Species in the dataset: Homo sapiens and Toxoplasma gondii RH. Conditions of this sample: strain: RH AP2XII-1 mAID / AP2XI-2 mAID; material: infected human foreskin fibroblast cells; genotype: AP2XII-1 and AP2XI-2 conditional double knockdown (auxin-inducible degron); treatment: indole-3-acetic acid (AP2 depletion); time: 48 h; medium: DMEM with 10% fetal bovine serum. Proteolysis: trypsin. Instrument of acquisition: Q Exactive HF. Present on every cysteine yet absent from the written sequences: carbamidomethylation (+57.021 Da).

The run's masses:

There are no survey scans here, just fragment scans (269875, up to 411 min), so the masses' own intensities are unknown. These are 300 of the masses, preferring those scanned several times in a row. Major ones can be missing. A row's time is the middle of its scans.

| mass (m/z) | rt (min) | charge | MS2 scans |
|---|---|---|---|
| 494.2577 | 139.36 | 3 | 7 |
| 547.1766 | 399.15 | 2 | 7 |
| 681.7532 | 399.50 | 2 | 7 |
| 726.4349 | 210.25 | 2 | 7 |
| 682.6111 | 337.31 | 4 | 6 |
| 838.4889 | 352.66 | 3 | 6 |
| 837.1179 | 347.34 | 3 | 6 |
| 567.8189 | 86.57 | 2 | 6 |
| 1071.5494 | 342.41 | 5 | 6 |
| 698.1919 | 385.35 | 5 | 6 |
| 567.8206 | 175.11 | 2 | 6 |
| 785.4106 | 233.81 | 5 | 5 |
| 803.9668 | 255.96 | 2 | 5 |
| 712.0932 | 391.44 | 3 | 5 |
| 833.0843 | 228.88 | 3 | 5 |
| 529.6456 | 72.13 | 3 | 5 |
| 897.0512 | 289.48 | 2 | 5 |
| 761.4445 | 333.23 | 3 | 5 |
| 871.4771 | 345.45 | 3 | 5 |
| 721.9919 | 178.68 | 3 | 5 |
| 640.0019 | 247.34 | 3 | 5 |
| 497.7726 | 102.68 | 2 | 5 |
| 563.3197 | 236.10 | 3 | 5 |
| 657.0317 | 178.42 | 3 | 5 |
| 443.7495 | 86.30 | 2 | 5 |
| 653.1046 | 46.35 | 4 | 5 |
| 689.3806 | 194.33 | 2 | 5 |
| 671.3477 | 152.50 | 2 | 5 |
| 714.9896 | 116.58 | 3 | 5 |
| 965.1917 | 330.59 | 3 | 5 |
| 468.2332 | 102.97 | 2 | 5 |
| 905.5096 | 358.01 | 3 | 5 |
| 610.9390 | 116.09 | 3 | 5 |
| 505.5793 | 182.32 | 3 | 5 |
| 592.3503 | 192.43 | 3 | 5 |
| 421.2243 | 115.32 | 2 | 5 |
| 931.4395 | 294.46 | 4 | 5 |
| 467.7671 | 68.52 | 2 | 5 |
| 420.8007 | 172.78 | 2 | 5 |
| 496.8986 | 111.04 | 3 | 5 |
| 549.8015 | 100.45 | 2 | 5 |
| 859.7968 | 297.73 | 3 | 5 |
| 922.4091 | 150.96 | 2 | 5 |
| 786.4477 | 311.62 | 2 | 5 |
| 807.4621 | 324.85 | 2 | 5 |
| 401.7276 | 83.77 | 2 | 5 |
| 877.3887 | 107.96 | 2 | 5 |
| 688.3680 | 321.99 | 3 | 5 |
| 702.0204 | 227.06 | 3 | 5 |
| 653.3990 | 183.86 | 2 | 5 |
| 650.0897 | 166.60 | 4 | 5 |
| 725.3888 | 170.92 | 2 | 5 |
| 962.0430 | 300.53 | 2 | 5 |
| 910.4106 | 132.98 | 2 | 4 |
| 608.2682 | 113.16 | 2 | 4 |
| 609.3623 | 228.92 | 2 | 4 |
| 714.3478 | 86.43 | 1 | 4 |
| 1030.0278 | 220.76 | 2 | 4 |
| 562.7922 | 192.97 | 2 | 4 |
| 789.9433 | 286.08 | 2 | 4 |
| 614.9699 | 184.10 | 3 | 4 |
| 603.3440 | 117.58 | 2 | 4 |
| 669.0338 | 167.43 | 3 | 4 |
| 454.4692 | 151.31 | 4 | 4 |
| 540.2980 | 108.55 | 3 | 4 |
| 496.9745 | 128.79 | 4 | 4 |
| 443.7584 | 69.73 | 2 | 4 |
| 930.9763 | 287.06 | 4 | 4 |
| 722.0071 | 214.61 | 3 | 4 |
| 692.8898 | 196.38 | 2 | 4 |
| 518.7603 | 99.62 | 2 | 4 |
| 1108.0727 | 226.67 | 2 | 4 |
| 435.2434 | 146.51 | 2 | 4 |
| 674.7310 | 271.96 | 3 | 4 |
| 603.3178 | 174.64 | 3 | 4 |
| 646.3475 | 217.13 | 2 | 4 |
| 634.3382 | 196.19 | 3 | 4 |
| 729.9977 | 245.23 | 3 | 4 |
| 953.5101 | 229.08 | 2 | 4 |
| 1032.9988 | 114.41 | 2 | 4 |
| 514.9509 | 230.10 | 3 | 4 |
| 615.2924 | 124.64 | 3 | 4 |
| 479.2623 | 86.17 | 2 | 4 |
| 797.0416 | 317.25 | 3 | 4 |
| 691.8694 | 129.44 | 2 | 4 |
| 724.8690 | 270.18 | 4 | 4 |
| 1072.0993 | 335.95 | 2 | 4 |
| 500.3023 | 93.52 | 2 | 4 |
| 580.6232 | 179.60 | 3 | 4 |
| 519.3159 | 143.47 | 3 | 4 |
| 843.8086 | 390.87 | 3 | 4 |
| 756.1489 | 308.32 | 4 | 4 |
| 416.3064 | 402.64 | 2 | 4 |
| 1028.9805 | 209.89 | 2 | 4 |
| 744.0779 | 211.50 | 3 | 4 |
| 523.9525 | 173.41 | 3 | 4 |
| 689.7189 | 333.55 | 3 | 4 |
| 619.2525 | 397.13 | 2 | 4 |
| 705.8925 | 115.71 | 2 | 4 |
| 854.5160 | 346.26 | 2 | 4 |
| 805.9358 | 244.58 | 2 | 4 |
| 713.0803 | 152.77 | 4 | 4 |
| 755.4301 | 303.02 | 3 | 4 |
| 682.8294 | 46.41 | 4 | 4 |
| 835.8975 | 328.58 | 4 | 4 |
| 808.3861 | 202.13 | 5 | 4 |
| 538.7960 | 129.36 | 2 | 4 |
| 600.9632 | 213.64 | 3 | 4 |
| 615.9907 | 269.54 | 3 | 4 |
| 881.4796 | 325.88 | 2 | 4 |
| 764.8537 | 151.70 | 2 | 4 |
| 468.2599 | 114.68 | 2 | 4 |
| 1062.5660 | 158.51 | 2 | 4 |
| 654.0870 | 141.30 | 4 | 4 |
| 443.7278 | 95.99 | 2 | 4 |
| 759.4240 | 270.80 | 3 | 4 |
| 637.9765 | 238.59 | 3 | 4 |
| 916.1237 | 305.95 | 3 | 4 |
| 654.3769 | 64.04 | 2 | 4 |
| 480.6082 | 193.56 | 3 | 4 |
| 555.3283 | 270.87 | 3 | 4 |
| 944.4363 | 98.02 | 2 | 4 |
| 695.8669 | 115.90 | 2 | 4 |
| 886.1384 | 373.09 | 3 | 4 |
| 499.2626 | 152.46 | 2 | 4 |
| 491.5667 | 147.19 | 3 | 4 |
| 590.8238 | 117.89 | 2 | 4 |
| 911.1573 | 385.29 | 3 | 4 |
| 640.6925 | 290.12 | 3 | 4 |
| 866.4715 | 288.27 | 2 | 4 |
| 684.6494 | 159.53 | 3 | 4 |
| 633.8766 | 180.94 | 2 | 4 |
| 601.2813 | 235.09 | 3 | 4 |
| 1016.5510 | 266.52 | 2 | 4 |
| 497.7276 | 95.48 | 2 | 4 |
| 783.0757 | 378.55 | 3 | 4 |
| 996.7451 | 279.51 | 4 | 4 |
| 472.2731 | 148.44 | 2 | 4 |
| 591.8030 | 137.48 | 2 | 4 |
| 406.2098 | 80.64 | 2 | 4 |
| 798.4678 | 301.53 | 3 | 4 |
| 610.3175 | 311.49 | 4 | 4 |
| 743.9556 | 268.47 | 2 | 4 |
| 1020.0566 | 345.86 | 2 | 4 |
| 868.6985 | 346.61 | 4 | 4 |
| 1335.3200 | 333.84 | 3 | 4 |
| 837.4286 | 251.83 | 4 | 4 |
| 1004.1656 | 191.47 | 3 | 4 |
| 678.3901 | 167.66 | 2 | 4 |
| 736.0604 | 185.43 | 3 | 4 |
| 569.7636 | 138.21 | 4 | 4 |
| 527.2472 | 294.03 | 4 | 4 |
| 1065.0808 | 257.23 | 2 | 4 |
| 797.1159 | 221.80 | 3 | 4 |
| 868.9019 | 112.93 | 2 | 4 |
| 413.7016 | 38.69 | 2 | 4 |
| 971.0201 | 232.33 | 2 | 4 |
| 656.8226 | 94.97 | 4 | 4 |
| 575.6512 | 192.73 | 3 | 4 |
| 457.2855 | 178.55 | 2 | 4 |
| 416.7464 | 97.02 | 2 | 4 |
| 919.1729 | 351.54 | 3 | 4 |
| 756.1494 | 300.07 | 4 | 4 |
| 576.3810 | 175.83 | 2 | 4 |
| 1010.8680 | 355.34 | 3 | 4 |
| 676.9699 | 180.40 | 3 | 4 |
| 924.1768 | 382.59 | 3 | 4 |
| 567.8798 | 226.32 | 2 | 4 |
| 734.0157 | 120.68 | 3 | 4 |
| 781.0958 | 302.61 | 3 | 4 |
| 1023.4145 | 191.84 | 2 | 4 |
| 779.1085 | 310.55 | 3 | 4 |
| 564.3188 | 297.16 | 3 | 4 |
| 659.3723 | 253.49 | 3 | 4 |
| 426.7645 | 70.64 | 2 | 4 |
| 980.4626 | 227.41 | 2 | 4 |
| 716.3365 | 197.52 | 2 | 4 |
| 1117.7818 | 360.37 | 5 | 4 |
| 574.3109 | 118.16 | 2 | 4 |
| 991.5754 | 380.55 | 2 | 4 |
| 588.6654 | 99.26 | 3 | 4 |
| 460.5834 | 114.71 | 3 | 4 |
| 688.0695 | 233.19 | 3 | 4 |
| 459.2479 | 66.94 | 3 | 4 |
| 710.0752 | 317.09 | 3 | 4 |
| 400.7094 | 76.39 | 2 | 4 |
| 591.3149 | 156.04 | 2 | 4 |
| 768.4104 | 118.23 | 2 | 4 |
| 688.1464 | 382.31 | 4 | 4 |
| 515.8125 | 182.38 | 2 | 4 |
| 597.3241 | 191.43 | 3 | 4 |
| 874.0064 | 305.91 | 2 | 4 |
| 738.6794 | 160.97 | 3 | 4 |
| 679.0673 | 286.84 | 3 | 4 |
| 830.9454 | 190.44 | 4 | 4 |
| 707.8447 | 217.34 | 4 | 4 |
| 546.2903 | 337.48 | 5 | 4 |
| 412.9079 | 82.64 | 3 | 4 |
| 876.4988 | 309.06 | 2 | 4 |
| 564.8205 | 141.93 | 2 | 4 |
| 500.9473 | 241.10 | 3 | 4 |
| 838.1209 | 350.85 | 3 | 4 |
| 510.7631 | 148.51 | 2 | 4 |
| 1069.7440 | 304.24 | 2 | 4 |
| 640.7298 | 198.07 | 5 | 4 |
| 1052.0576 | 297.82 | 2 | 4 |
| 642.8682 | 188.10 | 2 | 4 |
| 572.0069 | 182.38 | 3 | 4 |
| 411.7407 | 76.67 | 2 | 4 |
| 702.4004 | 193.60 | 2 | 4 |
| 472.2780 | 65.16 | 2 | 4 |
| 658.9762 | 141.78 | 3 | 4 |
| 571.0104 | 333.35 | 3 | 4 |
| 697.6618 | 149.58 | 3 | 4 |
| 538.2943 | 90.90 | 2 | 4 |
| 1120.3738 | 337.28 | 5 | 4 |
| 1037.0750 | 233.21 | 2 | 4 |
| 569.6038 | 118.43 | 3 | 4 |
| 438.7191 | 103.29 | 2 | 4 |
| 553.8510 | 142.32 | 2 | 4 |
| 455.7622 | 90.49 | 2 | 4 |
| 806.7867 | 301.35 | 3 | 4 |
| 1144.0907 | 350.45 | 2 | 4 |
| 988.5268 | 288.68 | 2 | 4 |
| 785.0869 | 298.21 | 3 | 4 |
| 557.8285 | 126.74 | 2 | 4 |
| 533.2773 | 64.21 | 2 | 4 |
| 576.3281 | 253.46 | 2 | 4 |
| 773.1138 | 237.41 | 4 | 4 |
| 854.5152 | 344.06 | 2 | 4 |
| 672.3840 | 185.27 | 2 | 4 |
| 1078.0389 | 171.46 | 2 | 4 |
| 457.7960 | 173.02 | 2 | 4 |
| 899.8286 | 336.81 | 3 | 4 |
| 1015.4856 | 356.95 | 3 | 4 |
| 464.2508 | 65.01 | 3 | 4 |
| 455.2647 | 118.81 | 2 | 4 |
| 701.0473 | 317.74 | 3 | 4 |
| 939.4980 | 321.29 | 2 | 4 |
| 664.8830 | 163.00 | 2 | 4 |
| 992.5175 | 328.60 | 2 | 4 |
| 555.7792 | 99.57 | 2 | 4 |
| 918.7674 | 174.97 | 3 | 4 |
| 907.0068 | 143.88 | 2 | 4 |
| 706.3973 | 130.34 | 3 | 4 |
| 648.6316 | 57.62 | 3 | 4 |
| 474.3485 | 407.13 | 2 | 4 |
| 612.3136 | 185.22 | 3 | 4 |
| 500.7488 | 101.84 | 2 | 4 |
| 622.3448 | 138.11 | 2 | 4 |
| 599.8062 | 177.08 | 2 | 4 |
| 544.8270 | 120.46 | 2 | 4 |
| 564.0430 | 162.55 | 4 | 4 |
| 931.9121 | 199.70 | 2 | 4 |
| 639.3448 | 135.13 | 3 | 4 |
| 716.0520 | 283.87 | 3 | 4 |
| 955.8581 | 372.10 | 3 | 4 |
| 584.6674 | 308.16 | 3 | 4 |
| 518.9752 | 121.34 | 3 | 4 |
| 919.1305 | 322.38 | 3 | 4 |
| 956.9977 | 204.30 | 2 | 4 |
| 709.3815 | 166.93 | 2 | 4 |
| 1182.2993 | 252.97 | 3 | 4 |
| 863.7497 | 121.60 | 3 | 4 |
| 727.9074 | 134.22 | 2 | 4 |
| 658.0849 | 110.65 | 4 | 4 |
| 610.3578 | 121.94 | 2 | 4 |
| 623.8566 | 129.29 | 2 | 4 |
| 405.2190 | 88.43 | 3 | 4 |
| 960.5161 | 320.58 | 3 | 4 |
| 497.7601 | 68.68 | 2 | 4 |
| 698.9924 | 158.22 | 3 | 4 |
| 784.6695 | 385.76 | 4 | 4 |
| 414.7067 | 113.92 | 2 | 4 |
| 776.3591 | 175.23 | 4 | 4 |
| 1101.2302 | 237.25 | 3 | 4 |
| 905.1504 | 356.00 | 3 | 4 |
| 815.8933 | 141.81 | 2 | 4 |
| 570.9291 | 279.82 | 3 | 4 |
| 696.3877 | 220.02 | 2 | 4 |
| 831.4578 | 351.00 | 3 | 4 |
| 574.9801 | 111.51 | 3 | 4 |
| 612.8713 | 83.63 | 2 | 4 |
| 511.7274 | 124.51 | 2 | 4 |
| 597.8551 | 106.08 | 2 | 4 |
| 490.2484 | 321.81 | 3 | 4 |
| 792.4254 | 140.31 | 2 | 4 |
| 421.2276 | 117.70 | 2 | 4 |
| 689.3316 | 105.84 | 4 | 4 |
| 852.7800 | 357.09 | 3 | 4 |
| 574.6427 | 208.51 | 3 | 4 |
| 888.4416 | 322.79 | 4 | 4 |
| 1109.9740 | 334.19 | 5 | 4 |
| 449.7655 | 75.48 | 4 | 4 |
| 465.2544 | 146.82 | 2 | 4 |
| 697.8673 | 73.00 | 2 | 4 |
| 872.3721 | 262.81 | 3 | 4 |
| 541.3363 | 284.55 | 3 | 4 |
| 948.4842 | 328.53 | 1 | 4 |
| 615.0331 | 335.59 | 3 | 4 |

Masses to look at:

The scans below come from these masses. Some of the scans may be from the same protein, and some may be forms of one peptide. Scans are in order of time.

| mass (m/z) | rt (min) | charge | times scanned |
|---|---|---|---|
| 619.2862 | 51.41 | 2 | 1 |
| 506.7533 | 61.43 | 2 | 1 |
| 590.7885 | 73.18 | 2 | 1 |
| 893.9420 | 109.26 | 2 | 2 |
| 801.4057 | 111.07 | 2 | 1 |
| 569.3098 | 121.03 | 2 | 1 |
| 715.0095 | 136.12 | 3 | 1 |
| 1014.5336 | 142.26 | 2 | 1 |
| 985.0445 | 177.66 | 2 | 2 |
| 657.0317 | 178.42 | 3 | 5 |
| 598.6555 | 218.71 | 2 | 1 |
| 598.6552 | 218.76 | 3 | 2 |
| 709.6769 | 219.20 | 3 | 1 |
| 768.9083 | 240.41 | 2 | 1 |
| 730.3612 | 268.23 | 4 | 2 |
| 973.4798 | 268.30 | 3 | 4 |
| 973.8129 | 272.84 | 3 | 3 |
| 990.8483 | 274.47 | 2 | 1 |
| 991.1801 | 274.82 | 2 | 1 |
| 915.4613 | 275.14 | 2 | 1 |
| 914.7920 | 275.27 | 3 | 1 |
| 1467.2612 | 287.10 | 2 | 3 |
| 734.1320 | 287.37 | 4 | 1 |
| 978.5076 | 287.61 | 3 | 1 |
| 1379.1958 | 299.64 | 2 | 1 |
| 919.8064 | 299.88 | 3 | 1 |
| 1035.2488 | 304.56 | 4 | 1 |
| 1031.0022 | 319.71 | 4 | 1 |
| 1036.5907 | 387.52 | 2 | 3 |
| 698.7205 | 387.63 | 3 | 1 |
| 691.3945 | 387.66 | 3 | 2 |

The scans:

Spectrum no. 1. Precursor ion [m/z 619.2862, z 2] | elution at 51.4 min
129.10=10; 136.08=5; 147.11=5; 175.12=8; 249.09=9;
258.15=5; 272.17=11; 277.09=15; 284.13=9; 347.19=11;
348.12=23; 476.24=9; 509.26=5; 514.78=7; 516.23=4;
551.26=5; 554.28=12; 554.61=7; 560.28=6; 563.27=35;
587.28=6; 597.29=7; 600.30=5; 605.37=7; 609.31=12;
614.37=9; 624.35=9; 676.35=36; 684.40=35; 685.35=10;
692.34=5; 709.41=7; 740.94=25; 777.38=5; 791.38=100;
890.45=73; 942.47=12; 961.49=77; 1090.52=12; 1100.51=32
Candidate sequences:
1. M(ox)EAVDISEAEK [firm, 99%]
Marked peaks: 129.10 y1-H2O, 147.11 y1, 249.09 a2, 258.15 y2-H2O, 277.09 b2, 284.13 b3-CH4SO, 347.19 y3, 348.12 b3, 476.24 y4, 563.27 y5, 676.35 y6, 791.38 y7, 890.45 y8, 961.49 y9, 1090.52 y10

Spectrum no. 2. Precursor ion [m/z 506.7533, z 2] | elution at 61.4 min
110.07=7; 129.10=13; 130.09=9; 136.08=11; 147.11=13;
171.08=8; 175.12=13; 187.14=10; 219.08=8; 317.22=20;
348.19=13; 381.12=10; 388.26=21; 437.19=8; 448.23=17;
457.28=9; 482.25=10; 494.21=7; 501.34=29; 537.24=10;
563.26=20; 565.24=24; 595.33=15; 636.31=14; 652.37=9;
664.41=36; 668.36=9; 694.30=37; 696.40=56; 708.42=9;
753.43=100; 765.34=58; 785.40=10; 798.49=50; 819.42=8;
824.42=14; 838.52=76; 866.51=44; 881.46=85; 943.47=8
Candidate sequences:
1. MGCYLAVAK [firm, 99%]
Marked peaks: 129.10 y1-H2O, 130.09 y1-NH3, 136.08 immonium Y, 147.11 y1, 317.22 y3, 348.19 int. YLA, 381.12 int. GCY, 388.26 y4, 437.19 int. CYL, 494.21 int. GCYL, 501.34 y5, 664.41 y6, 881.46 y8

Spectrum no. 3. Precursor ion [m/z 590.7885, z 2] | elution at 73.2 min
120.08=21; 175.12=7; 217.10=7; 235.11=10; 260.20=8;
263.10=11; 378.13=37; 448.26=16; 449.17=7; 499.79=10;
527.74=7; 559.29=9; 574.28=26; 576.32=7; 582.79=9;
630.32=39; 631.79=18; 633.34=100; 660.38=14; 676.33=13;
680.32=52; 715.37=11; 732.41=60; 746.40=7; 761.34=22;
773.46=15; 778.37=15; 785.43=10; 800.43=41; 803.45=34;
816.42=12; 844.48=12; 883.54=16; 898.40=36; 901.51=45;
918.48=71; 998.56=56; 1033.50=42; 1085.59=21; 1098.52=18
Candidate sequences:
1. FDDAVGQGMLK [firm, 99%]
Marked peaks: 120.08 immonium F, 235.11 a2, 260.20 y2, 263.10 b2, 378.13 b3, 448.26 y4, 449.17 b4, 559.29 y5-NH3, 576.32 y5, 633.34 y6, 732.41 y7, 803.45 y8, 918.48 y9, 1033.50 y10

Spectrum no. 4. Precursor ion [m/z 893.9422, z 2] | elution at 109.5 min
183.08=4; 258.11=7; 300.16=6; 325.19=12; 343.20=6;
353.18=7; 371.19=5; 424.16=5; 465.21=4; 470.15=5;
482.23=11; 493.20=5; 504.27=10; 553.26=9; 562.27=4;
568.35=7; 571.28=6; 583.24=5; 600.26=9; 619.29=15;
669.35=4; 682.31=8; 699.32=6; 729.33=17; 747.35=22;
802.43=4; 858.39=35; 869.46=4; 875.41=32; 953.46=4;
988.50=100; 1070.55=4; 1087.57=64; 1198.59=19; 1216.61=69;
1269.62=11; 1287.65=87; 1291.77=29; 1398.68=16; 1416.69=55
Candidate sequences:
1. EAGLEAEVLQQDDIEK [firm, 99%]
Marked peaks: 183.08 b2-H2O, 258.11 b3, 300.16 int. GLE, 343.20 a4, 353.18 b4-H2O, 371.19 b4, 482.23 b5-H2O, 504.27 y4, 553.26 b6-H2O, 571.28 b6, 619.29 y5, 682.31 b7-H2O, 747.35 y6, 858.39 y7-NH3, 875.41 y7, 988.50 y8, 1087.57 y9, 1198.59 y10-H2O, 1216.61 y10, 1287.65 y11, 1398.68 y12-H2O, 1416.69 y12

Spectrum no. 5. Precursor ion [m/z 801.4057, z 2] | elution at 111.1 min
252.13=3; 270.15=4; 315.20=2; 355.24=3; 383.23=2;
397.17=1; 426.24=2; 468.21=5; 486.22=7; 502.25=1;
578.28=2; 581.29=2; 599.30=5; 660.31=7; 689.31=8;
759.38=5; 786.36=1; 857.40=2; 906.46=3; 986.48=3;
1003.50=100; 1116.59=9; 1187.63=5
Candidate sequences:
1. TDPTAIPFVGCQPAK [firm, 99%]
Marked peaks: 252.13 int. PTA-H2O, 270.15 int. PTA, 315.20 y3, 383.23 int. PTAI, 397.17 b4-H2O, 426.24 y4-NH3, 468.21 b5-H2O, 486.22 b5, 502.25 y9++, 581.29 b6-H2O, 599.30 b6, 660.31 y6, 689.31 int. PFVGCQ, 759.38 y7, 906.46 y8, 986.48 y9-NH3, 1003.50 y9, 1116.59 y10, 1187.63 y11

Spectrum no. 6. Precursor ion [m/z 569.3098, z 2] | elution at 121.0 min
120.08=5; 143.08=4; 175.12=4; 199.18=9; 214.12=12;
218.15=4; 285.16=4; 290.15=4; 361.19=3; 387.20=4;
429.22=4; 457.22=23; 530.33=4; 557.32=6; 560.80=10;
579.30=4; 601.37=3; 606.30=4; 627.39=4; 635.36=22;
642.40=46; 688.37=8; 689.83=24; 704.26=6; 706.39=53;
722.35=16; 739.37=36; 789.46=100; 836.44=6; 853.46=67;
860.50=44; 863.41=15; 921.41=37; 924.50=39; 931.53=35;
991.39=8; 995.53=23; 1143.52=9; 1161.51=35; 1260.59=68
Candidate sequences:
1. AAAAFASM(ox)LLR [firm, 99%]
Marked peaks: 120.08 immonium F, 143.08 b2, 175.12 y1, 214.12 b3, 285.16 b4, 290.15 int. AAF, 361.19 int. AAAF, 635.36 y5, 642.40 y6-CH4SO, 706.39 y6, 836.44 y7-NH3, 853.46 y7, 860.50 y8-CH4SO, 924.50 y8, 931.53 y9-CH4SO, 995.53 y9

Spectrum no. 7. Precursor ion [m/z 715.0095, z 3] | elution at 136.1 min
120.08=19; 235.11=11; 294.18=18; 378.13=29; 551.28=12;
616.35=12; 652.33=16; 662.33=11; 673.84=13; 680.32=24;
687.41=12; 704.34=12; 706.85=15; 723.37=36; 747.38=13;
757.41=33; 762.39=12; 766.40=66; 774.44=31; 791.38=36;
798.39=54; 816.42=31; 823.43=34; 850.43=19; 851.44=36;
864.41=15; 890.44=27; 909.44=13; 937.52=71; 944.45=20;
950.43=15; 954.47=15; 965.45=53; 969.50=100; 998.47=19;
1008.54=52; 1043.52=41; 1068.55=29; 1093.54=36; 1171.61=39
Candidate sequences:
1. FDDAVGQGM(ox)LKDAVEAADFK [good, 90%]
Marked peaks: 120.08 immonium F, 235.11 a2, 294.18 y2, 378.13 b3, 551.28 y5, 662.33 y6-H2O, 680.32 y6, 766.40 y15-CH4SO++, 798.39 y15++, 850.43 y8, 965.45 y9, 998.47 y19++, 1093.54 y10

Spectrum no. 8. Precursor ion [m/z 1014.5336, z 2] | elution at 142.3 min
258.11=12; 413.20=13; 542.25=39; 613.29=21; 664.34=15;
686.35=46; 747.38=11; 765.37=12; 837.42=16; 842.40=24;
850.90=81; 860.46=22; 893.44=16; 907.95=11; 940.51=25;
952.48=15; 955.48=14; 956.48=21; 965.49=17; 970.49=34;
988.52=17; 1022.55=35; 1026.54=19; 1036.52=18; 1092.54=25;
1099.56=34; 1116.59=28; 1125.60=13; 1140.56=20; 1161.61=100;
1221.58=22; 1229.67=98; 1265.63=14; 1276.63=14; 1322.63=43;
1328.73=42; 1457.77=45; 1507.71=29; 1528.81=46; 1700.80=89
Relative to scan 4, the neutral mass is about 241.18 Da heavier. The peaks in common include scan 4's b3. Moved by the same mass: that scan's y5 to 860.46 (y7 here), y6 to 988.52 (y8 here), y7 to 1116.59 (y9 here), y8 to 1229.67 (y10 here), y9 to 1328.73 (y11 here).
Candidate sequences:
1. EAGLEAEVLQQDDIEKLK [good, 90%]
Marked peaks: 258.11 b3, 860.46 y7, 970.49 y8-H2O, 988.52 y8, 1099.56 y9-NH3, 1116.59 y9, 1229.67 y10, 1328.73 y11, 1457.77 y12, 1528.81 y13

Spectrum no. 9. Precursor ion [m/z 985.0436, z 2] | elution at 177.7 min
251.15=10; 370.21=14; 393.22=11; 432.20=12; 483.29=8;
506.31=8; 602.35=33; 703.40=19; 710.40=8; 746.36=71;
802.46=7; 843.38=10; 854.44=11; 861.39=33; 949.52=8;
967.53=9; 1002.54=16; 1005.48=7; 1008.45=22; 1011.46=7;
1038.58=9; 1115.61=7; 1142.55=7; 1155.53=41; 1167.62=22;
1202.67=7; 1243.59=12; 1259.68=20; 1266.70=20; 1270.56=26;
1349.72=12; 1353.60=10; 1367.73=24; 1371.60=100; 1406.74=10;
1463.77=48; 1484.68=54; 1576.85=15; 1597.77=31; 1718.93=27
Candidate sequences:
1. HLAALGFGSIAEVTPSAVTK [firm, 99%]
Marked peaks: 251.15 b2, 393.22 b4, 506.31 b5, 602.35 y6, 703.40 y7, 710.40 b7, 802.46 y8, 854.44 b9, 949.52 b10-H2O, 967.53 b10, 1002.54 y10, 1038.58 b11, 1167.62 b12, 1202.67 y12, 1259.68 y13, 1266.70 b13, 1349.72 b14-H2O, 1367.73 b14, 1406.74 y14, 1463.77 y15, 1576.85 y16, 1718.93 y18

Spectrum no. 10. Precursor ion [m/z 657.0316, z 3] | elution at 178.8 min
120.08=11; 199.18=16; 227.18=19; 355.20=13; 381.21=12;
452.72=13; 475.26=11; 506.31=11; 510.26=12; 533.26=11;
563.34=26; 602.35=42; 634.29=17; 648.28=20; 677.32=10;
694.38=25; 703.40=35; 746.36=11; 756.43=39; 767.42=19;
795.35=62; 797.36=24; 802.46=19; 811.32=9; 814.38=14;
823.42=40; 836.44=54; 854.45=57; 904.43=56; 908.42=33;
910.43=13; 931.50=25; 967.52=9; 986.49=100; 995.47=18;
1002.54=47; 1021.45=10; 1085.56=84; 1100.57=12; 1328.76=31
The same neutral mass as scan 9, at another charge. The peaks in common include that scan's b5, b9, b10, y6, y7, y8 and y10.
Candidate sequences:
1. HLAALGFGSIAEVTPSAVTK [good, 90%]
Marked peaks: 120.08 immonium F, 355.20 int. PSAV, 506.31 b5, 563.34 b6, 602.35 y6, 703.40 y7, 767.42 b8, 802.46 y8, 836.44 b9-H2O, 854.45 b9, 931.50 y9, 967.52 b10, 1002.54 y10
Likely also present: LLVYEALEYAK, charge 2, m/z 656.36; its peaks: 227.18 b2, 381.21 y3, 510.26 y4, 694.38 y6, 823.42 y7, 986.49 y8, 1085.56 y9

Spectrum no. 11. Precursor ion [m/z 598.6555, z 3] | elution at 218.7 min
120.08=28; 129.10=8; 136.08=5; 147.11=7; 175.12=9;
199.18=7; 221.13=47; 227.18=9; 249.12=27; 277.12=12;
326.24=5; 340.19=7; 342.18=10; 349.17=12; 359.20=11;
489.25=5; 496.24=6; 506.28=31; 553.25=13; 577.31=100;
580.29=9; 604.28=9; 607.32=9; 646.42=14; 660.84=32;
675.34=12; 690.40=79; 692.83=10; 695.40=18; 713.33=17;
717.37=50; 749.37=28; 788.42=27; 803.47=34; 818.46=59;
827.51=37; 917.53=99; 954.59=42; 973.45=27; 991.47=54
Candidate sequences:
1. EKIGTDAFEILAFPSR [good, 90%]
Marked peaks: 120.08 immonium F, 175.12 y1, 199.18 int. IL-CO, 227.18 int. IL, 249.12 int. FE-CO, 277.12 int. FE, 342.18 y3-NH3, 349.17 b7-H2O++, 359.20 y3, 489.25 y4-NH3, 496.24 b9++, 506.28 y4, 577.31 y5, 675.34 y12-NH3++, 690.40 y6, 803.47 y7, 973.45 b9-H2O, 991.47 b9

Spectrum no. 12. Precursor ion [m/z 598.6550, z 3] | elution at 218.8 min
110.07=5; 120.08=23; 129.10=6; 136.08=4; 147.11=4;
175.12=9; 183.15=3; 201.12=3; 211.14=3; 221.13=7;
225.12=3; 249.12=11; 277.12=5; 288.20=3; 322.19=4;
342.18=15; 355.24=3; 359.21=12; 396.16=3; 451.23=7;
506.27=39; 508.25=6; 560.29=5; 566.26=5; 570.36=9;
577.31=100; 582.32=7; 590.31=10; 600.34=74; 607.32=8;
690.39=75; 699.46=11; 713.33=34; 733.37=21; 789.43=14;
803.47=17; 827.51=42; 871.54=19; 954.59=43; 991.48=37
The same precursor as scan 11 and at about the same time. The peaks in common include that scan's b9, y1, y3, y4, y5 and y6.
Candidate sequences:
1. EKIGTDAFEILAFPSR [good, 90%]
Marked peaks: 120.08 immonium F, 175.12 y1, 249.12 int. FE-CO, 277.12 int. FE, 342.18 y3-NH3, 359.21 y3, 506.27 y4, 560.29 y5-NH3, 577.31 y5, 690.39 y6, 991.48 b9

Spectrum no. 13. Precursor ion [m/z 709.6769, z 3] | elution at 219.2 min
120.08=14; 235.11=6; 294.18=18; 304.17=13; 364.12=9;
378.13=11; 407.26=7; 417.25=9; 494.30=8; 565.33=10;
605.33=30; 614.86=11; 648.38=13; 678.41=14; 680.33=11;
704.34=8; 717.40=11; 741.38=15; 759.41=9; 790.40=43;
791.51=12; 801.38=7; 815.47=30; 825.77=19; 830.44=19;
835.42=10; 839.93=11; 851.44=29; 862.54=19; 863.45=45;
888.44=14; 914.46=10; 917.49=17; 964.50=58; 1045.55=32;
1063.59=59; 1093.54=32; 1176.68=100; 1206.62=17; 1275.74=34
Relative to scan 7, the neutral mass is about 16.00 Da lighter. The peaks in common include scan 7's b3, y2, y6 and y10. Shifted by that mass, divided by the ion's charge: that scan's y15++ to 790.40.
Candidate sequences:
1. FDDAVGQGMLKDAVEAADFK [good, 90%]
Marked peaks: 120.08 immonium F, 235.11 a2, 294.18 y2, 378.13 b3, 680.33 y6, 790.40 y15++, 839.93 y16++, 1093.54 y10, 1206.62 y11
Likely also present: TAQQQALLASLFK, charge 2, m/z 709.91; its peaks: 407.26 y3, 494.30 y4, 565.33 y5, 678.41 y6, 862.54 y8

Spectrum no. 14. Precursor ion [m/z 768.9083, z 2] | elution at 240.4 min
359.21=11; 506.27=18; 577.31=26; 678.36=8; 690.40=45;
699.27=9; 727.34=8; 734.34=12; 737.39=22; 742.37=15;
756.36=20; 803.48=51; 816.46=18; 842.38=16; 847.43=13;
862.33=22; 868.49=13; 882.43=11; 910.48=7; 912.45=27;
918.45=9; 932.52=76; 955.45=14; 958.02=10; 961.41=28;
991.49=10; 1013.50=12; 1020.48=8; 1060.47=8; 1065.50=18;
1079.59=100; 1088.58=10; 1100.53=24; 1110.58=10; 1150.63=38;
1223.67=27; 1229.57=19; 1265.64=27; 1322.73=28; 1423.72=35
Against scan 12, this peptide measures about 257.14 Da lighter. Recurring here: scan 12's y3, y4, y5 and y6. Shifted by that mass: scan 12's b9 to 734.34 (b7 here).
Candidate sequences:
1. IGTDAFEILAFPSR [firm, 99%]
Marked peaks: 359.21 y3, 506.27 y4, 577.31 y5, 690.40 y6, 734.34 b7, 803.48 y7, 847.43 b8, 932.52 y8, 1079.59 y9, 1150.63 y10, 1265.64 y11, 1423.72 y13

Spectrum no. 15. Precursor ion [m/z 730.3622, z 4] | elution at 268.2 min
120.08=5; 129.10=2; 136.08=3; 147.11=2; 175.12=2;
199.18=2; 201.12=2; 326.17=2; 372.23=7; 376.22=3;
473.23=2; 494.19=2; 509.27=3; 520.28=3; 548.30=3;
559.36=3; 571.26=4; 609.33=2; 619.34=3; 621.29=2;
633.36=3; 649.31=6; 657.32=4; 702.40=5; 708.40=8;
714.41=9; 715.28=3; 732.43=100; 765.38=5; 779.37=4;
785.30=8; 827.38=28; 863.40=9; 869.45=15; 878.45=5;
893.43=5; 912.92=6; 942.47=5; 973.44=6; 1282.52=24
Candidate sequences:
1. YSGDLIVFSVLAPGCFHDAPNASQPQK [tentative, 60%]
Marked peaks: 120.08 immonium F, 129.10 y1-H2O, 136.08 immonium Y, 147.11 y1, 372.23 y3, 649.31 b6, 827.38 y15++, 869.45 y8

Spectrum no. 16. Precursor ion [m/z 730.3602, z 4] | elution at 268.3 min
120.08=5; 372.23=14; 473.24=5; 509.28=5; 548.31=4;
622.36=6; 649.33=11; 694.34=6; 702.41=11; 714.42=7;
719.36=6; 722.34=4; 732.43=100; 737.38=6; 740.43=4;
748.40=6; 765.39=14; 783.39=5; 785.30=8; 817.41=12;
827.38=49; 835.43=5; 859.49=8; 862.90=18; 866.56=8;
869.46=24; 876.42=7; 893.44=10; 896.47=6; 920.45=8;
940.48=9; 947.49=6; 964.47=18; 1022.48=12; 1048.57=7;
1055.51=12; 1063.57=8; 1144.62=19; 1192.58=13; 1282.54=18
Candidate sequences:
1. YSGDLIVFSVLAPGCFHDAPNASQPQK [good, 90%]
Marked peaks: 120.08 immonium F, 372.23 y3, 649.33 b6, 748.40 b7, 827.38 y15++, 862.90 y16++, 869.46 y8, 940.48 y9, 964.47 b9-H2O, 1055.51 y10, 1063.57 b10-H2O, 1192.58 y11

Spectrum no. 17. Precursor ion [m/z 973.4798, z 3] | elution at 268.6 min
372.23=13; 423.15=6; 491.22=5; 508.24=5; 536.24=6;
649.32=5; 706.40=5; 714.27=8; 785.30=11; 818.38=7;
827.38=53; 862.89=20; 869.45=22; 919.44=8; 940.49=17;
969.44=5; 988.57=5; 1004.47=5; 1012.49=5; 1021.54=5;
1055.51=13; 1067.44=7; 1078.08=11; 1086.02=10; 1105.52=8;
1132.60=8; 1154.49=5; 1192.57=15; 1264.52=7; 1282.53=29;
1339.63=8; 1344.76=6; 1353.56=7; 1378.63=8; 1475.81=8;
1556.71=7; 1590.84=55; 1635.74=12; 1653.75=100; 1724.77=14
The same neutral mass as scan 16, at another charge and at about the same time. Shared peaks include scan 16's b6, y3, y8, y9, y10, y11, y15++ and y16++.
Candidate sequences:
1. YSGDLIVFSVLAPGCFHDAPNASQPQK [firm, 99%]
Marked peaks: 372.23 y3, 423.15 b4, 508.24 a5, 536.24 b5, 649.32 b6, 714.27 int. PGCFHD, 827.38 y15++, 862.89 y16++, 869.45 y8, 919.44 y17++, 940.49 y9, 1012.49 y19++, 1055.51 y10, 1086.02 y20++, 1192.57 y11, 1339.63 y12, 1556.71 y14, 1635.74 y15-H2O, 1653.75 y15

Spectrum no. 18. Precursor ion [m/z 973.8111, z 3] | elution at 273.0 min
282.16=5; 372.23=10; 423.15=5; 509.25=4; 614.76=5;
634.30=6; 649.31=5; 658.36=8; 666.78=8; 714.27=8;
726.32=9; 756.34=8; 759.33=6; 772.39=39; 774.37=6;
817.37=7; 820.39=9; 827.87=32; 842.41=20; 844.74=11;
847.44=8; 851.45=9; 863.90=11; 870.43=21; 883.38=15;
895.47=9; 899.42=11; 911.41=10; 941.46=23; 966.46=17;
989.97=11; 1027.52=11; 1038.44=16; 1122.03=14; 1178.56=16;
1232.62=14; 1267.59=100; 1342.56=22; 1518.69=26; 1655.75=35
Against scan 17, the neutral mass is about 0.99 Da heavier. Shared peaks include scan 17's b4, b6 and y3. Shifted by that mass, divided by the ion's charge: scan 17's y8 to 870.43, y9 to 941.46, y15++ to 827.87.
Candidate sequences:
1. YSGDLIVFSVLAPGCFHDAPN(deam)ASQPQK [good, 85%]
Marked peaks: 372.23 y3, 423.15 b4, 649.31 b6, 658.36 y6, 756.34 y7-NH3, 827.87 y15++, 870.43 y8, 895.47 b8, 911.41 y17-NH3++, 941.46 y9, 989.97 b18++

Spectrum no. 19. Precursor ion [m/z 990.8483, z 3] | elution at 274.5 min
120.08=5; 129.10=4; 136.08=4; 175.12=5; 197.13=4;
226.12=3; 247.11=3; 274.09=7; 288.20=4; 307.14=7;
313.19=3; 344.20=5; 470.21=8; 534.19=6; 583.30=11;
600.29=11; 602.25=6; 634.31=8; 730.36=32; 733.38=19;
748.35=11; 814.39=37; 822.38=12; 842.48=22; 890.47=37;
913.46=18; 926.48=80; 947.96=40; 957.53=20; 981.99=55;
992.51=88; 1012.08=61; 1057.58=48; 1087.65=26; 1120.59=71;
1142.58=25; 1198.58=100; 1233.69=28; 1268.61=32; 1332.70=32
Candidate sequences:
1. VKIPFPVFTTSDVNGPETNPVFLYCK at M+1 [tentative, 50%]
2. VKIPFPVFTTSDVN(deam)GPETNPVFLYCK [speculative, 10%]
Marked peaks for the leading candidate: 120.08 immonium F, 129.10 y1-H2O, 136.08 immonium Y, 307.14 y2, 344.20 int. FPV, 470.21 y3, 583.30 y4, 730.36 y5, 926.48 y7, 1120.59 b21++, 1332.70 b12

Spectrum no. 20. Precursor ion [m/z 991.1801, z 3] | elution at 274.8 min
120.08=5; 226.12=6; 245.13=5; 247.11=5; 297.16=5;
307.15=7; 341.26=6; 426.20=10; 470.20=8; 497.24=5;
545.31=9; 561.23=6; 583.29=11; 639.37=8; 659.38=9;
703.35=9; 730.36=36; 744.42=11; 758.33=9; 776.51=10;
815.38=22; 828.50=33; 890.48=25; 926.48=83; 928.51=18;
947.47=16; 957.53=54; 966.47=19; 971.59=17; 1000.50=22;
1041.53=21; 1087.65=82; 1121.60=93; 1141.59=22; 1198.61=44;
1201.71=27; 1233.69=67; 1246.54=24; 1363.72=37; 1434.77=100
Candidate sequences:
1. VKIPFPVFTTSDVNGPETNPVFLYCK at M+2 [fair, 65%]
2. VKIPFPVFTTSDVN(deam)GPETNPVFLYCK at M+1 [speculative, 25%]
Marked peaks for the leading candidate: 120.08 immonium F, 307.15 y2, 341.26 b3, 470.20 y3, 583.29 y4, 730.36 y5, 926.48 y7, 1141.59 y9

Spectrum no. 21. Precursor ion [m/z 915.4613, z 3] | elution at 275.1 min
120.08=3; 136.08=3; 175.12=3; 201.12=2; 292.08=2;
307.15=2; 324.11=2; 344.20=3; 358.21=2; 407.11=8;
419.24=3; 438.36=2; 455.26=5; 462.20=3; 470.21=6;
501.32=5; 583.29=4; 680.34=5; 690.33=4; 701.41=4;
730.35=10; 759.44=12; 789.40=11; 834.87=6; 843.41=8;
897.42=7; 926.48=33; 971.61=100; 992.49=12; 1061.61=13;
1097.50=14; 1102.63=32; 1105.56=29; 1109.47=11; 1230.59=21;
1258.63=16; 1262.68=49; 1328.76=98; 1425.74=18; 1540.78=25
Candidate sequences:
1. IPFPVFTTSDVNGPETNPVFLYCK at M+2 [fair, 80%]
2. IPFPVFTTSDVN(deam)GPETNPVFLYCK at M+1 [speculative, 10%]
Marked peaks for the leading candidate: 120.08 immonium F, 136.08 immonium Y, 307.15 y2, 358.21 b3, 455.26 b4, 470.21 y3, 583.29 y4, 701.41 b6, 730.35 y5, 926.48 y7, 1105.56 b10

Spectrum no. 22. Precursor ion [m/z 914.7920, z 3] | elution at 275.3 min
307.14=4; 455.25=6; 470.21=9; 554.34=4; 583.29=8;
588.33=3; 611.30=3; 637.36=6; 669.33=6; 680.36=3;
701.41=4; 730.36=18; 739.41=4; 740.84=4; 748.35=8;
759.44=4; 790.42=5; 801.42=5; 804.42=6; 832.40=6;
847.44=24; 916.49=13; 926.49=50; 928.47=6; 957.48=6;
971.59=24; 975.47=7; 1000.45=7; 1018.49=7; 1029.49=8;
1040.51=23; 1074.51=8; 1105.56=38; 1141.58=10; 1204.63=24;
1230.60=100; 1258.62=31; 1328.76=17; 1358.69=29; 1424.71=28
Candidate sequences:
1. IPFPVFTTSDVNGPETNPVFLYCK [firm, 99%]
Marked peaks: 307.14 y2, 470.21 y3, 554.34 b5, 583.29 y4, 701.41 b6, 730.36 y5, 926.49 y7, 1040.51 y8, 1105.56 b10, 1141.58 y9, 1204.63 b11, 1358.69 b13-NH3, 1424.71 y12

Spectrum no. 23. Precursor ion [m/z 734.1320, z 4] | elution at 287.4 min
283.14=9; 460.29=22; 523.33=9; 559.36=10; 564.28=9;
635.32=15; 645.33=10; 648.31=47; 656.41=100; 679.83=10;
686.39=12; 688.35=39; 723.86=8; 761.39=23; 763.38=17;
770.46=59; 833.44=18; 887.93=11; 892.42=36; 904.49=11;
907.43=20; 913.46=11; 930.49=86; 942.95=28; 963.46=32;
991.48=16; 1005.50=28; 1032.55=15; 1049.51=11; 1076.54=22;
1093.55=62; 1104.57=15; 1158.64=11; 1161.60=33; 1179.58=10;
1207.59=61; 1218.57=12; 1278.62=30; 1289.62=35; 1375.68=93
Candidate sequences:
1. VVAPGVYFAQELVNAPANYCNPVTLAR [firm, 99%]
Marked peaks: 283.14 int. NAP, 460.29 y4, 523.33 b6, 559.36 y5, 564.28 int. PGVYF, 635.32 int. PGVYFA, 656.41 y6, 679.83 y12-NH3++, 686.39 b7, 688.35 y12++, 723.86 y13++, 770.46 y7, 904.49 b9, 913.46 y8-NH3, 930.49 y8, 1032.55 b10, 1093.55 y9, 1161.60 b11, 1207.59 y10, 1278.62 y11, 1375.68 y12

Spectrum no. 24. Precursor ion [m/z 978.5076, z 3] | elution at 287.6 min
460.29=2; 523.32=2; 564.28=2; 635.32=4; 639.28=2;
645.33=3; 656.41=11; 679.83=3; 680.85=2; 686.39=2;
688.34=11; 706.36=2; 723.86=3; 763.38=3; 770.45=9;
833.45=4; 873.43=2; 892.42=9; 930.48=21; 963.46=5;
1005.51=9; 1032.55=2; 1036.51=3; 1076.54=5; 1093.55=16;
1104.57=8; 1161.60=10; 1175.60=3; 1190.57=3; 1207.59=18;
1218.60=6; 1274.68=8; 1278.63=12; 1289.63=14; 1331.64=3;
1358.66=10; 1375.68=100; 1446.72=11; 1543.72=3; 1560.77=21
Same neutral mass as scan 23, in a different charge state and at about the same time. Recurring here: scan 23's y7, y8, y9, y10, y11, y12, y12++ and y13++.
Candidate sequences:
1. VVAPGVYFAQELVNAPANYCNPVTLAR [firm, 99%]
Marked peaks: 460.29 y4, 523.32 b6, 564.28 int. PGVYF, 635.32 int. PGVYFA, 656.41 y6, 679.83 y12-NH3++, 686.39 b7, 688.34 y12++, 723.86 y13++, 770.45 y7, 833.45 b8, 930.48 y8, 1032.55 b10, 1093.55 y9, 1161.60 b11, 1190.57 y10-NH3, 1207.59 y10, 1274.68 b12, 1278.63 y11, 1358.66 y12-NH3, 1375.68 y12, 1446.72 y13, 1560.77 y14

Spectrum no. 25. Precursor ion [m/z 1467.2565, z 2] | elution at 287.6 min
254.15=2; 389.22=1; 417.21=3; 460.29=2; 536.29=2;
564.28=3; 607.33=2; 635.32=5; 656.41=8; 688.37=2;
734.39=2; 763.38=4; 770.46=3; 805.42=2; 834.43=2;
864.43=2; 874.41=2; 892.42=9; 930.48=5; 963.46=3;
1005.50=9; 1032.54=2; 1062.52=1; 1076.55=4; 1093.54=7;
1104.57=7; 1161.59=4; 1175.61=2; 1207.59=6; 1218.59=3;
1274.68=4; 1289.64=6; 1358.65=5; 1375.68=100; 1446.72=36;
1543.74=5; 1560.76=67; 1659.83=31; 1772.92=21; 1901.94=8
The same neutral mass as scan 23, at another charge and at about the same time. The peaks in common include scan 23's b11, y4, y6, y7, y8, y9, y10 and y12.
Candidate sequences:
1. VVAPGVYFAQELVNAPANYCNPVTLAR [good, 90%]
Marked peaks: 254.15 int. PGV, 417.21 int. PGVY, 460.29 y4, 564.28 int. PGVYF, 635.32 int. PGVYFA, 656.41 y6, 770.46 y7, 930.48 y8, 1032.54 b10, 1093.54 y9, 1161.59 b11, 1207.59 y10, 1274.68 b12, 1358.65 y12-NH3, 1375.68 y12, 1446.72 y13, 1543.74 y14-NH3, 1560.76 y14, 1659.83 y15, 1772.92 y16, 1901.94 y17

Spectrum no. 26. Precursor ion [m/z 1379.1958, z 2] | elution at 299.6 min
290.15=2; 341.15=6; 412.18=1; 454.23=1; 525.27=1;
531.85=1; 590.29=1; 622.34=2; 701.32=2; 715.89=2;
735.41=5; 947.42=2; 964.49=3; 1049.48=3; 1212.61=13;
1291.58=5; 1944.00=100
Candidate sequences:
1. AAFAPDQIPVSFSTITFNDIYGVQR [good, 90%]
Marked peaks: 290.15 b3, 341.15 int. PDQ, 412.18 int. APDQ, 622.34 y5, 701.32 b7, 735.41 y6, 964.49 y8, 1212.61 y10, 1944.00 y17

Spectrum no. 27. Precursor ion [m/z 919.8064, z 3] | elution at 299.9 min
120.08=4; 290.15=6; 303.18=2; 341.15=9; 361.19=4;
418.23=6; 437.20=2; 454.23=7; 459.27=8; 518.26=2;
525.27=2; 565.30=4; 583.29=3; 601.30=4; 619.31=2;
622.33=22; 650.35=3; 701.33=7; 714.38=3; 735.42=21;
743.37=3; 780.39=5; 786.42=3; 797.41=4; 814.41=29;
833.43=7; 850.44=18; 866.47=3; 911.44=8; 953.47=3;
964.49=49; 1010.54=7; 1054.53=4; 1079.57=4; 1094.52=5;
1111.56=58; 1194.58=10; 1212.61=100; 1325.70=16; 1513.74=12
Same neutral mass as scan 26, in a different charge state and at about the same time. Recurring here: scan 26's b3, b7, y5, y6, y8 and y10.
Candidate sequences:
1. AAFAPDQIPVSFSTITFNDIYGVQR [firm, 99%]
Marked peaks: 120.08 immonium F, 290.15 b3, 303.18 y2, 341.15 int. PDQ, 361.19 b4, 454.23 int. PDQI, 459.27 y4, 518.26 int. PVSFS, 622.33 y5, 701.33 b7, 735.42 y6, 786.42 a8, 814.41 b8, 850.44 y7, 964.49 y8, 1010.54 b10, 1079.57 b11-H2O, 1094.52 y9-NH3, 1111.56 y9, 1212.61 y10, 1325.70 y11

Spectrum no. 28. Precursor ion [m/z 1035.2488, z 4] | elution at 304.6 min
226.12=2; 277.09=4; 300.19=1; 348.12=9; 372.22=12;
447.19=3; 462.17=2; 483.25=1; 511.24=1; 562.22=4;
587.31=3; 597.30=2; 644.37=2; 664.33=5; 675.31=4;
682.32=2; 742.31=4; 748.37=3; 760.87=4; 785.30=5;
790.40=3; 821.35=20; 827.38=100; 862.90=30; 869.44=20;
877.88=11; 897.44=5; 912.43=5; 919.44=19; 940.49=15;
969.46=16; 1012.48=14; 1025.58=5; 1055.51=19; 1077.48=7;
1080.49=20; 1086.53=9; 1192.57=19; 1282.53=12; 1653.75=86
Candidate sequences:
1. M(ox)EAVDISEAEKYSGDLIVFSVLAPGCFHDAPNASQPQK at M+1 [good, 90%]
Marked peaks: 226.12 int. QP, 277.09 b2, 300.19 int. SVL, 348.12 b3, 372.22 y3, 447.19 b4, 562.22 b5, 587.31 y5, 675.31 b6, 821.35 b15++, 827.38 y15++, 862.90 y16++, 869.44 y8, 877.88 b16++, 919.44 y17++, 940.49 y9, 1012.48 y19++, 1055.51 y10, 1192.57 y11, 1653.75 y15

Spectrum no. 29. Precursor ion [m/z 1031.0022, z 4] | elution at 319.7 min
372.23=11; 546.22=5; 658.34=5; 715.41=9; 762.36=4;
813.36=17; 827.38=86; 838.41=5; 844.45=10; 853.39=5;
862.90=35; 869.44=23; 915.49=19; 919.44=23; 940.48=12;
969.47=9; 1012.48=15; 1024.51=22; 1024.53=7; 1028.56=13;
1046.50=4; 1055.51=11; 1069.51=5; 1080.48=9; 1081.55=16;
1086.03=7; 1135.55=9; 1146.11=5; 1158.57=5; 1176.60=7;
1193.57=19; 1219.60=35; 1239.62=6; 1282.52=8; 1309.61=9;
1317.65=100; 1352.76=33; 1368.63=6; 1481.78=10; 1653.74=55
Compared with scan 17, this peptide measures about 1202.56 Da heavier. Shared peaks include that scan's y9, y10, y15, y15++, y16++, y17++, y19++ and y20++.
Candidate sequences:
1. MEAVDISEAEKYSGDLIVFSVLAPGCFHDAPNASQPQK [good, 90%]
Marked peaks: 372.23 y3, 546.22 b5, 658.34 y6, 813.36 b15++, 827.38 y15++, 862.90 y16++, 869.44 y8, 919.44 y17++, 940.48 y9, 1012.48 y19++, 1055.51 y10, 1086.03 y20++, 1135.55 y21++, 1239.62 y23-H2O++, 1653.74 y15
Likely also present: DIDFLTDVHTPLSEVM(ox)TSDLVVGHEPVQLAEANELLR, charge 4, m/z 1030.52; its peaks: 715.41 y6, 844.45 y7, 915.49 y8, 1352.76 y12

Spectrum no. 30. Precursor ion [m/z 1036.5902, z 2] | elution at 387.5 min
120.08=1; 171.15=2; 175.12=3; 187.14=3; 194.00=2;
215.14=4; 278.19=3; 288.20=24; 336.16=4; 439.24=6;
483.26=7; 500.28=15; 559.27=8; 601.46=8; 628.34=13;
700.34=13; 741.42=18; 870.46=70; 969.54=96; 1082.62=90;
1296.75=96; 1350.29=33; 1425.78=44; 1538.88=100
Candidate sequences:
1. VVTSFLETLLVELQPDLR [firm, 99%]
Marked peaks: 120.08 immonium F, 171.15 a2, 175.12 y1, 187.14 int. TL-CO, 215.14 int. TL, 288.20 y2, 336.16 int. TSF, 483.26 y4-NH3, 500.28 y4, 628.34 y5, 741.42 y6, 870.46 y7, 969.54 y8, 1082.62 y9, 1296.75 y11, 1425.78 y12, 1538.88 y13

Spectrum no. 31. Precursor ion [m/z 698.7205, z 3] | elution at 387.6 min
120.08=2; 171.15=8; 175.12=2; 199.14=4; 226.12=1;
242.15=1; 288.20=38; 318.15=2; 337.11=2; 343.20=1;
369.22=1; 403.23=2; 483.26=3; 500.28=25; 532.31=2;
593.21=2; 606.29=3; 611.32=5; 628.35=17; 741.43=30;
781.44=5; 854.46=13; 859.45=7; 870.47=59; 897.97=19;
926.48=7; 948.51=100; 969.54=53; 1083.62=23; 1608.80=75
Against scan 30, this peptide measures about 21.97 Da heavier. Shared peaks include scan 30's y1, y2, y4, y5, y6, y7 and y8.
Candidate sequences:
1. VVTSFLETLLVELQPDLR plus a sodium ion in place of a proton (+21.982 Da), site not determined [good, 90%]
Marked peaks: 120.08 immonium F, 171.15 a2, 175.12 y1, 199.14 b2, 226.12 int. QP, 242.15 int. LQ, 288.20 y2, 369.22 b4-H2O, 403.23 y3, 483.26 y4-NH3, 500.28 y4, 611.32 y5-NH3, 628.35 y5, 741.43 y6, 854.46 y14++, 870.47 y7, 948.51 y16++, 969.54 y8

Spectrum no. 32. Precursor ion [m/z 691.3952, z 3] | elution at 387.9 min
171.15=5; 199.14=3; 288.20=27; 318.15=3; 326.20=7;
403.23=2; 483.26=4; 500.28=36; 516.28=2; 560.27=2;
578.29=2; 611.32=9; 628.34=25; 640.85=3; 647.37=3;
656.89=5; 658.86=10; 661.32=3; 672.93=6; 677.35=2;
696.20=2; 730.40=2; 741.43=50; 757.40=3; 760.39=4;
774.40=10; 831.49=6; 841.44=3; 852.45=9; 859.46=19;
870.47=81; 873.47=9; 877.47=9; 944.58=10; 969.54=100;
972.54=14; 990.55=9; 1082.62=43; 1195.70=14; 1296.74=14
Same neutral mass as scan 30, in a different charge state and at about the same time. Recurring here: scan 30's y2, y4, y5, y6, y7, y8 and y9.
Candidate sequences:
1. VVTSFLETLLVELQPDLR [firm, 99%]
Marked peaks: 171.15 a2, 199.14 b2, 288.20 y2, 403.23 y3, 483.26 y4-NH3, 500.28 y4, 516.28 b5-H2O, 611.32 y5-NH3, 628.34 y5, 741.43 y6, 859.46 b8-H2O, 870.47 y7, 877.47 b8, 969.54 y8, 972.54 b9-H2O, 990.55 b9, 1082.62 y9, 1195.70 y10

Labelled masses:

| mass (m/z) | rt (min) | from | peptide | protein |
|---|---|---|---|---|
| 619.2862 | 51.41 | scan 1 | M(ox)EAVDISEAEK | Leucyl aminopeptidase LAP (A0A125YKM7) |
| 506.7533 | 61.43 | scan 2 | MGCYLAVAK | Leucyl aminopeptidase LAP (A0A125YKM7) |
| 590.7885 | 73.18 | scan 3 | FDDAVGQGMLK | Leucyl aminopeptidase LAP (A0A125YKM7) |
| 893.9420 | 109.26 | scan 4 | EAGLEAEVLQQDDIEK | Leucyl aminopeptidase LAP (A0A125YKM7) |
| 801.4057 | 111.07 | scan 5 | TDPTAIPFVGCQPAK | Leucyl aminopeptidase LAP (A0A125YKM7) |
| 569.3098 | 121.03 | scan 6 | AAAAFASM(ox)LLR | Leucyl aminopeptidase LAP (A0A125YKM7) |
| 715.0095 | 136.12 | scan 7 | FDDAVGQGM(ox)LKDAVEAADFK | Leucyl aminopeptidase LAP (A0A125YKM7) |
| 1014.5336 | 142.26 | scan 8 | EAGLEAEVLQQDDIEKLK | Leucyl aminopeptidase LAP (A0A125YKM7) |
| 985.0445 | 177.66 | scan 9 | HLAALGFGSIAEVTPSAVTK | Leucyl aminopeptidase LAP (A0A125YKM7) |
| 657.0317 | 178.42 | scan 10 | HLAALGFGSIAEVTPSAVTK | Leucyl aminopeptidase LAP (A0A125YKM7) |
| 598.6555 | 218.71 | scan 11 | EKIGTDAFEILAFPSR | Glutathione peroxidase (B9QEL4) |
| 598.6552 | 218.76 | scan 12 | EKIGTDAFEILAFPSR | Glutathione peroxidase (B9QEL4) |
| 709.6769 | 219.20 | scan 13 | FDDAVGQGMLKDAVEAADFK | Leucyl aminopeptidase LAP (A0A125YKM7) |
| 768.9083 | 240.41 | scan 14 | IGTDAFEILAFPSR | Glutathione peroxidase (B9QEL4) |
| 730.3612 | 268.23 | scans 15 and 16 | YSGDLIVFSVLAPGCFHDAPNASQPQK | Leucyl aminopeptidase LAP (A0A125YKM7) |
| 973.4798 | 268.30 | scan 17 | YSGDLIVFSVLAPGCFHDAPNASQPQK | Leucyl aminopeptidase LAP (A0A125YKM7) |
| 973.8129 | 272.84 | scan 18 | YSGDLIVFSVLAPGCFHDAPN(deam)ASQPQK | Leucyl aminopeptidase LAP (A0A125YKM7) |
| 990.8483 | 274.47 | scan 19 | VKIPFPVFTTSDVNGPETNPVFLYCK at M+1 (only a guess) | Glutathione peroxidase (B9QEL4), if the peptide is right |
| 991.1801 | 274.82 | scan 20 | VKIPFPVFTTSDVNGPETNPVFLYCK at M+2 (uncertain) | Glutathione peroxidase (B9QEL4) |
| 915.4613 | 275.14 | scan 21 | IPFPVFTTSDVNGPETNPVFLYCK at M+2 (uncertain) | Glutathione peroxidase (B9QEL4) |
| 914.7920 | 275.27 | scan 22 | IPFPVFTTSDVNGPETNPVFLYCK | Glutathione peroxidase (B9QEL4) |
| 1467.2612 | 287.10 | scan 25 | VVAPGVYFAQELVNAPANYCNPVTLAR | Leucyl aminopeptidase LAP (A0A125YKM7) |
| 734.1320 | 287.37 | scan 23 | VVAPGVYFAQELVNAPANYCNPVTLAR | Leucyl aminopeptidase LAP (A0A125YKM7) |
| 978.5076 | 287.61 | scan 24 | VVAPGVYFAQELVNAPANYCNPVTLAR | Leucyl aminopeptidase LAP (A0A125YKM7) |
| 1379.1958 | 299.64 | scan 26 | AAFAPDQIPVSFSTITFNDIYGVQR | Glutathione peroxidase (B9QEL4) |
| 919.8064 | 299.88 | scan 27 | AAFAPDQIPVSFSTITFNDIYGVQR | Glutathione peroxidase (B9QEL4) |
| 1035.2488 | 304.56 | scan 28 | M(ox)EAVDISEAEKYSGDLIVFSVLAPGCFHDAPNASQPQK at M+1 | Leucyl aminopeptidase LAP (A0A125YKM7) |
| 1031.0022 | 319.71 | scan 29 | MEAVDISEAEKYSGDLIVFSVLAPGCFHDAPNASQPQK | Leucyl aminopeptidase LAP (A0A125YKM7) |
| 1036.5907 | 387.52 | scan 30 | VVTSFLETLLVELQPDLR | Leucyl aminopeptidase LAP (A0A125YKM7) |
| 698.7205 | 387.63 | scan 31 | VVTSFLETLLVELQPDLR and a sodium ion in place of a proton (+21.982 Da), position not fixed by the fragments | Leucyl aminopeptidase LAP (A0A125YKM7) |
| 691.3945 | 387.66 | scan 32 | VVTSFLETLLVELQPDLR | Leucyl aminopeptidase LAP (A0A125YKM7) |

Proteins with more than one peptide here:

- Scans 1, 2, 3, 4, 5, 6, 7, 8, 9, 10, 13, 16, 17, 18, 23, 24, 25, 28, 29, 30, 31 and 32: 13 peptides of Leucyl aminopeptidase LAP (TGVEG_290670, A0A125YKM7, Toxoplasma gondii). These scans cover residues 231-245, 249-286, 298-317, 338-368, 404-421, 458-484 and 492-518 of its 781 residues. Scan 15 may belong here too.
- Scans 11, 12, 14, 20, 21, 22, 26 and 27: 5 peptides of Glutathione peroxidase (BN1205_080440, B9QEL4, Toxoplasma gondii). These scans cover residues 140-164, 198-213 and 233-258 of its 333 residues. Scan 19 may belong here too.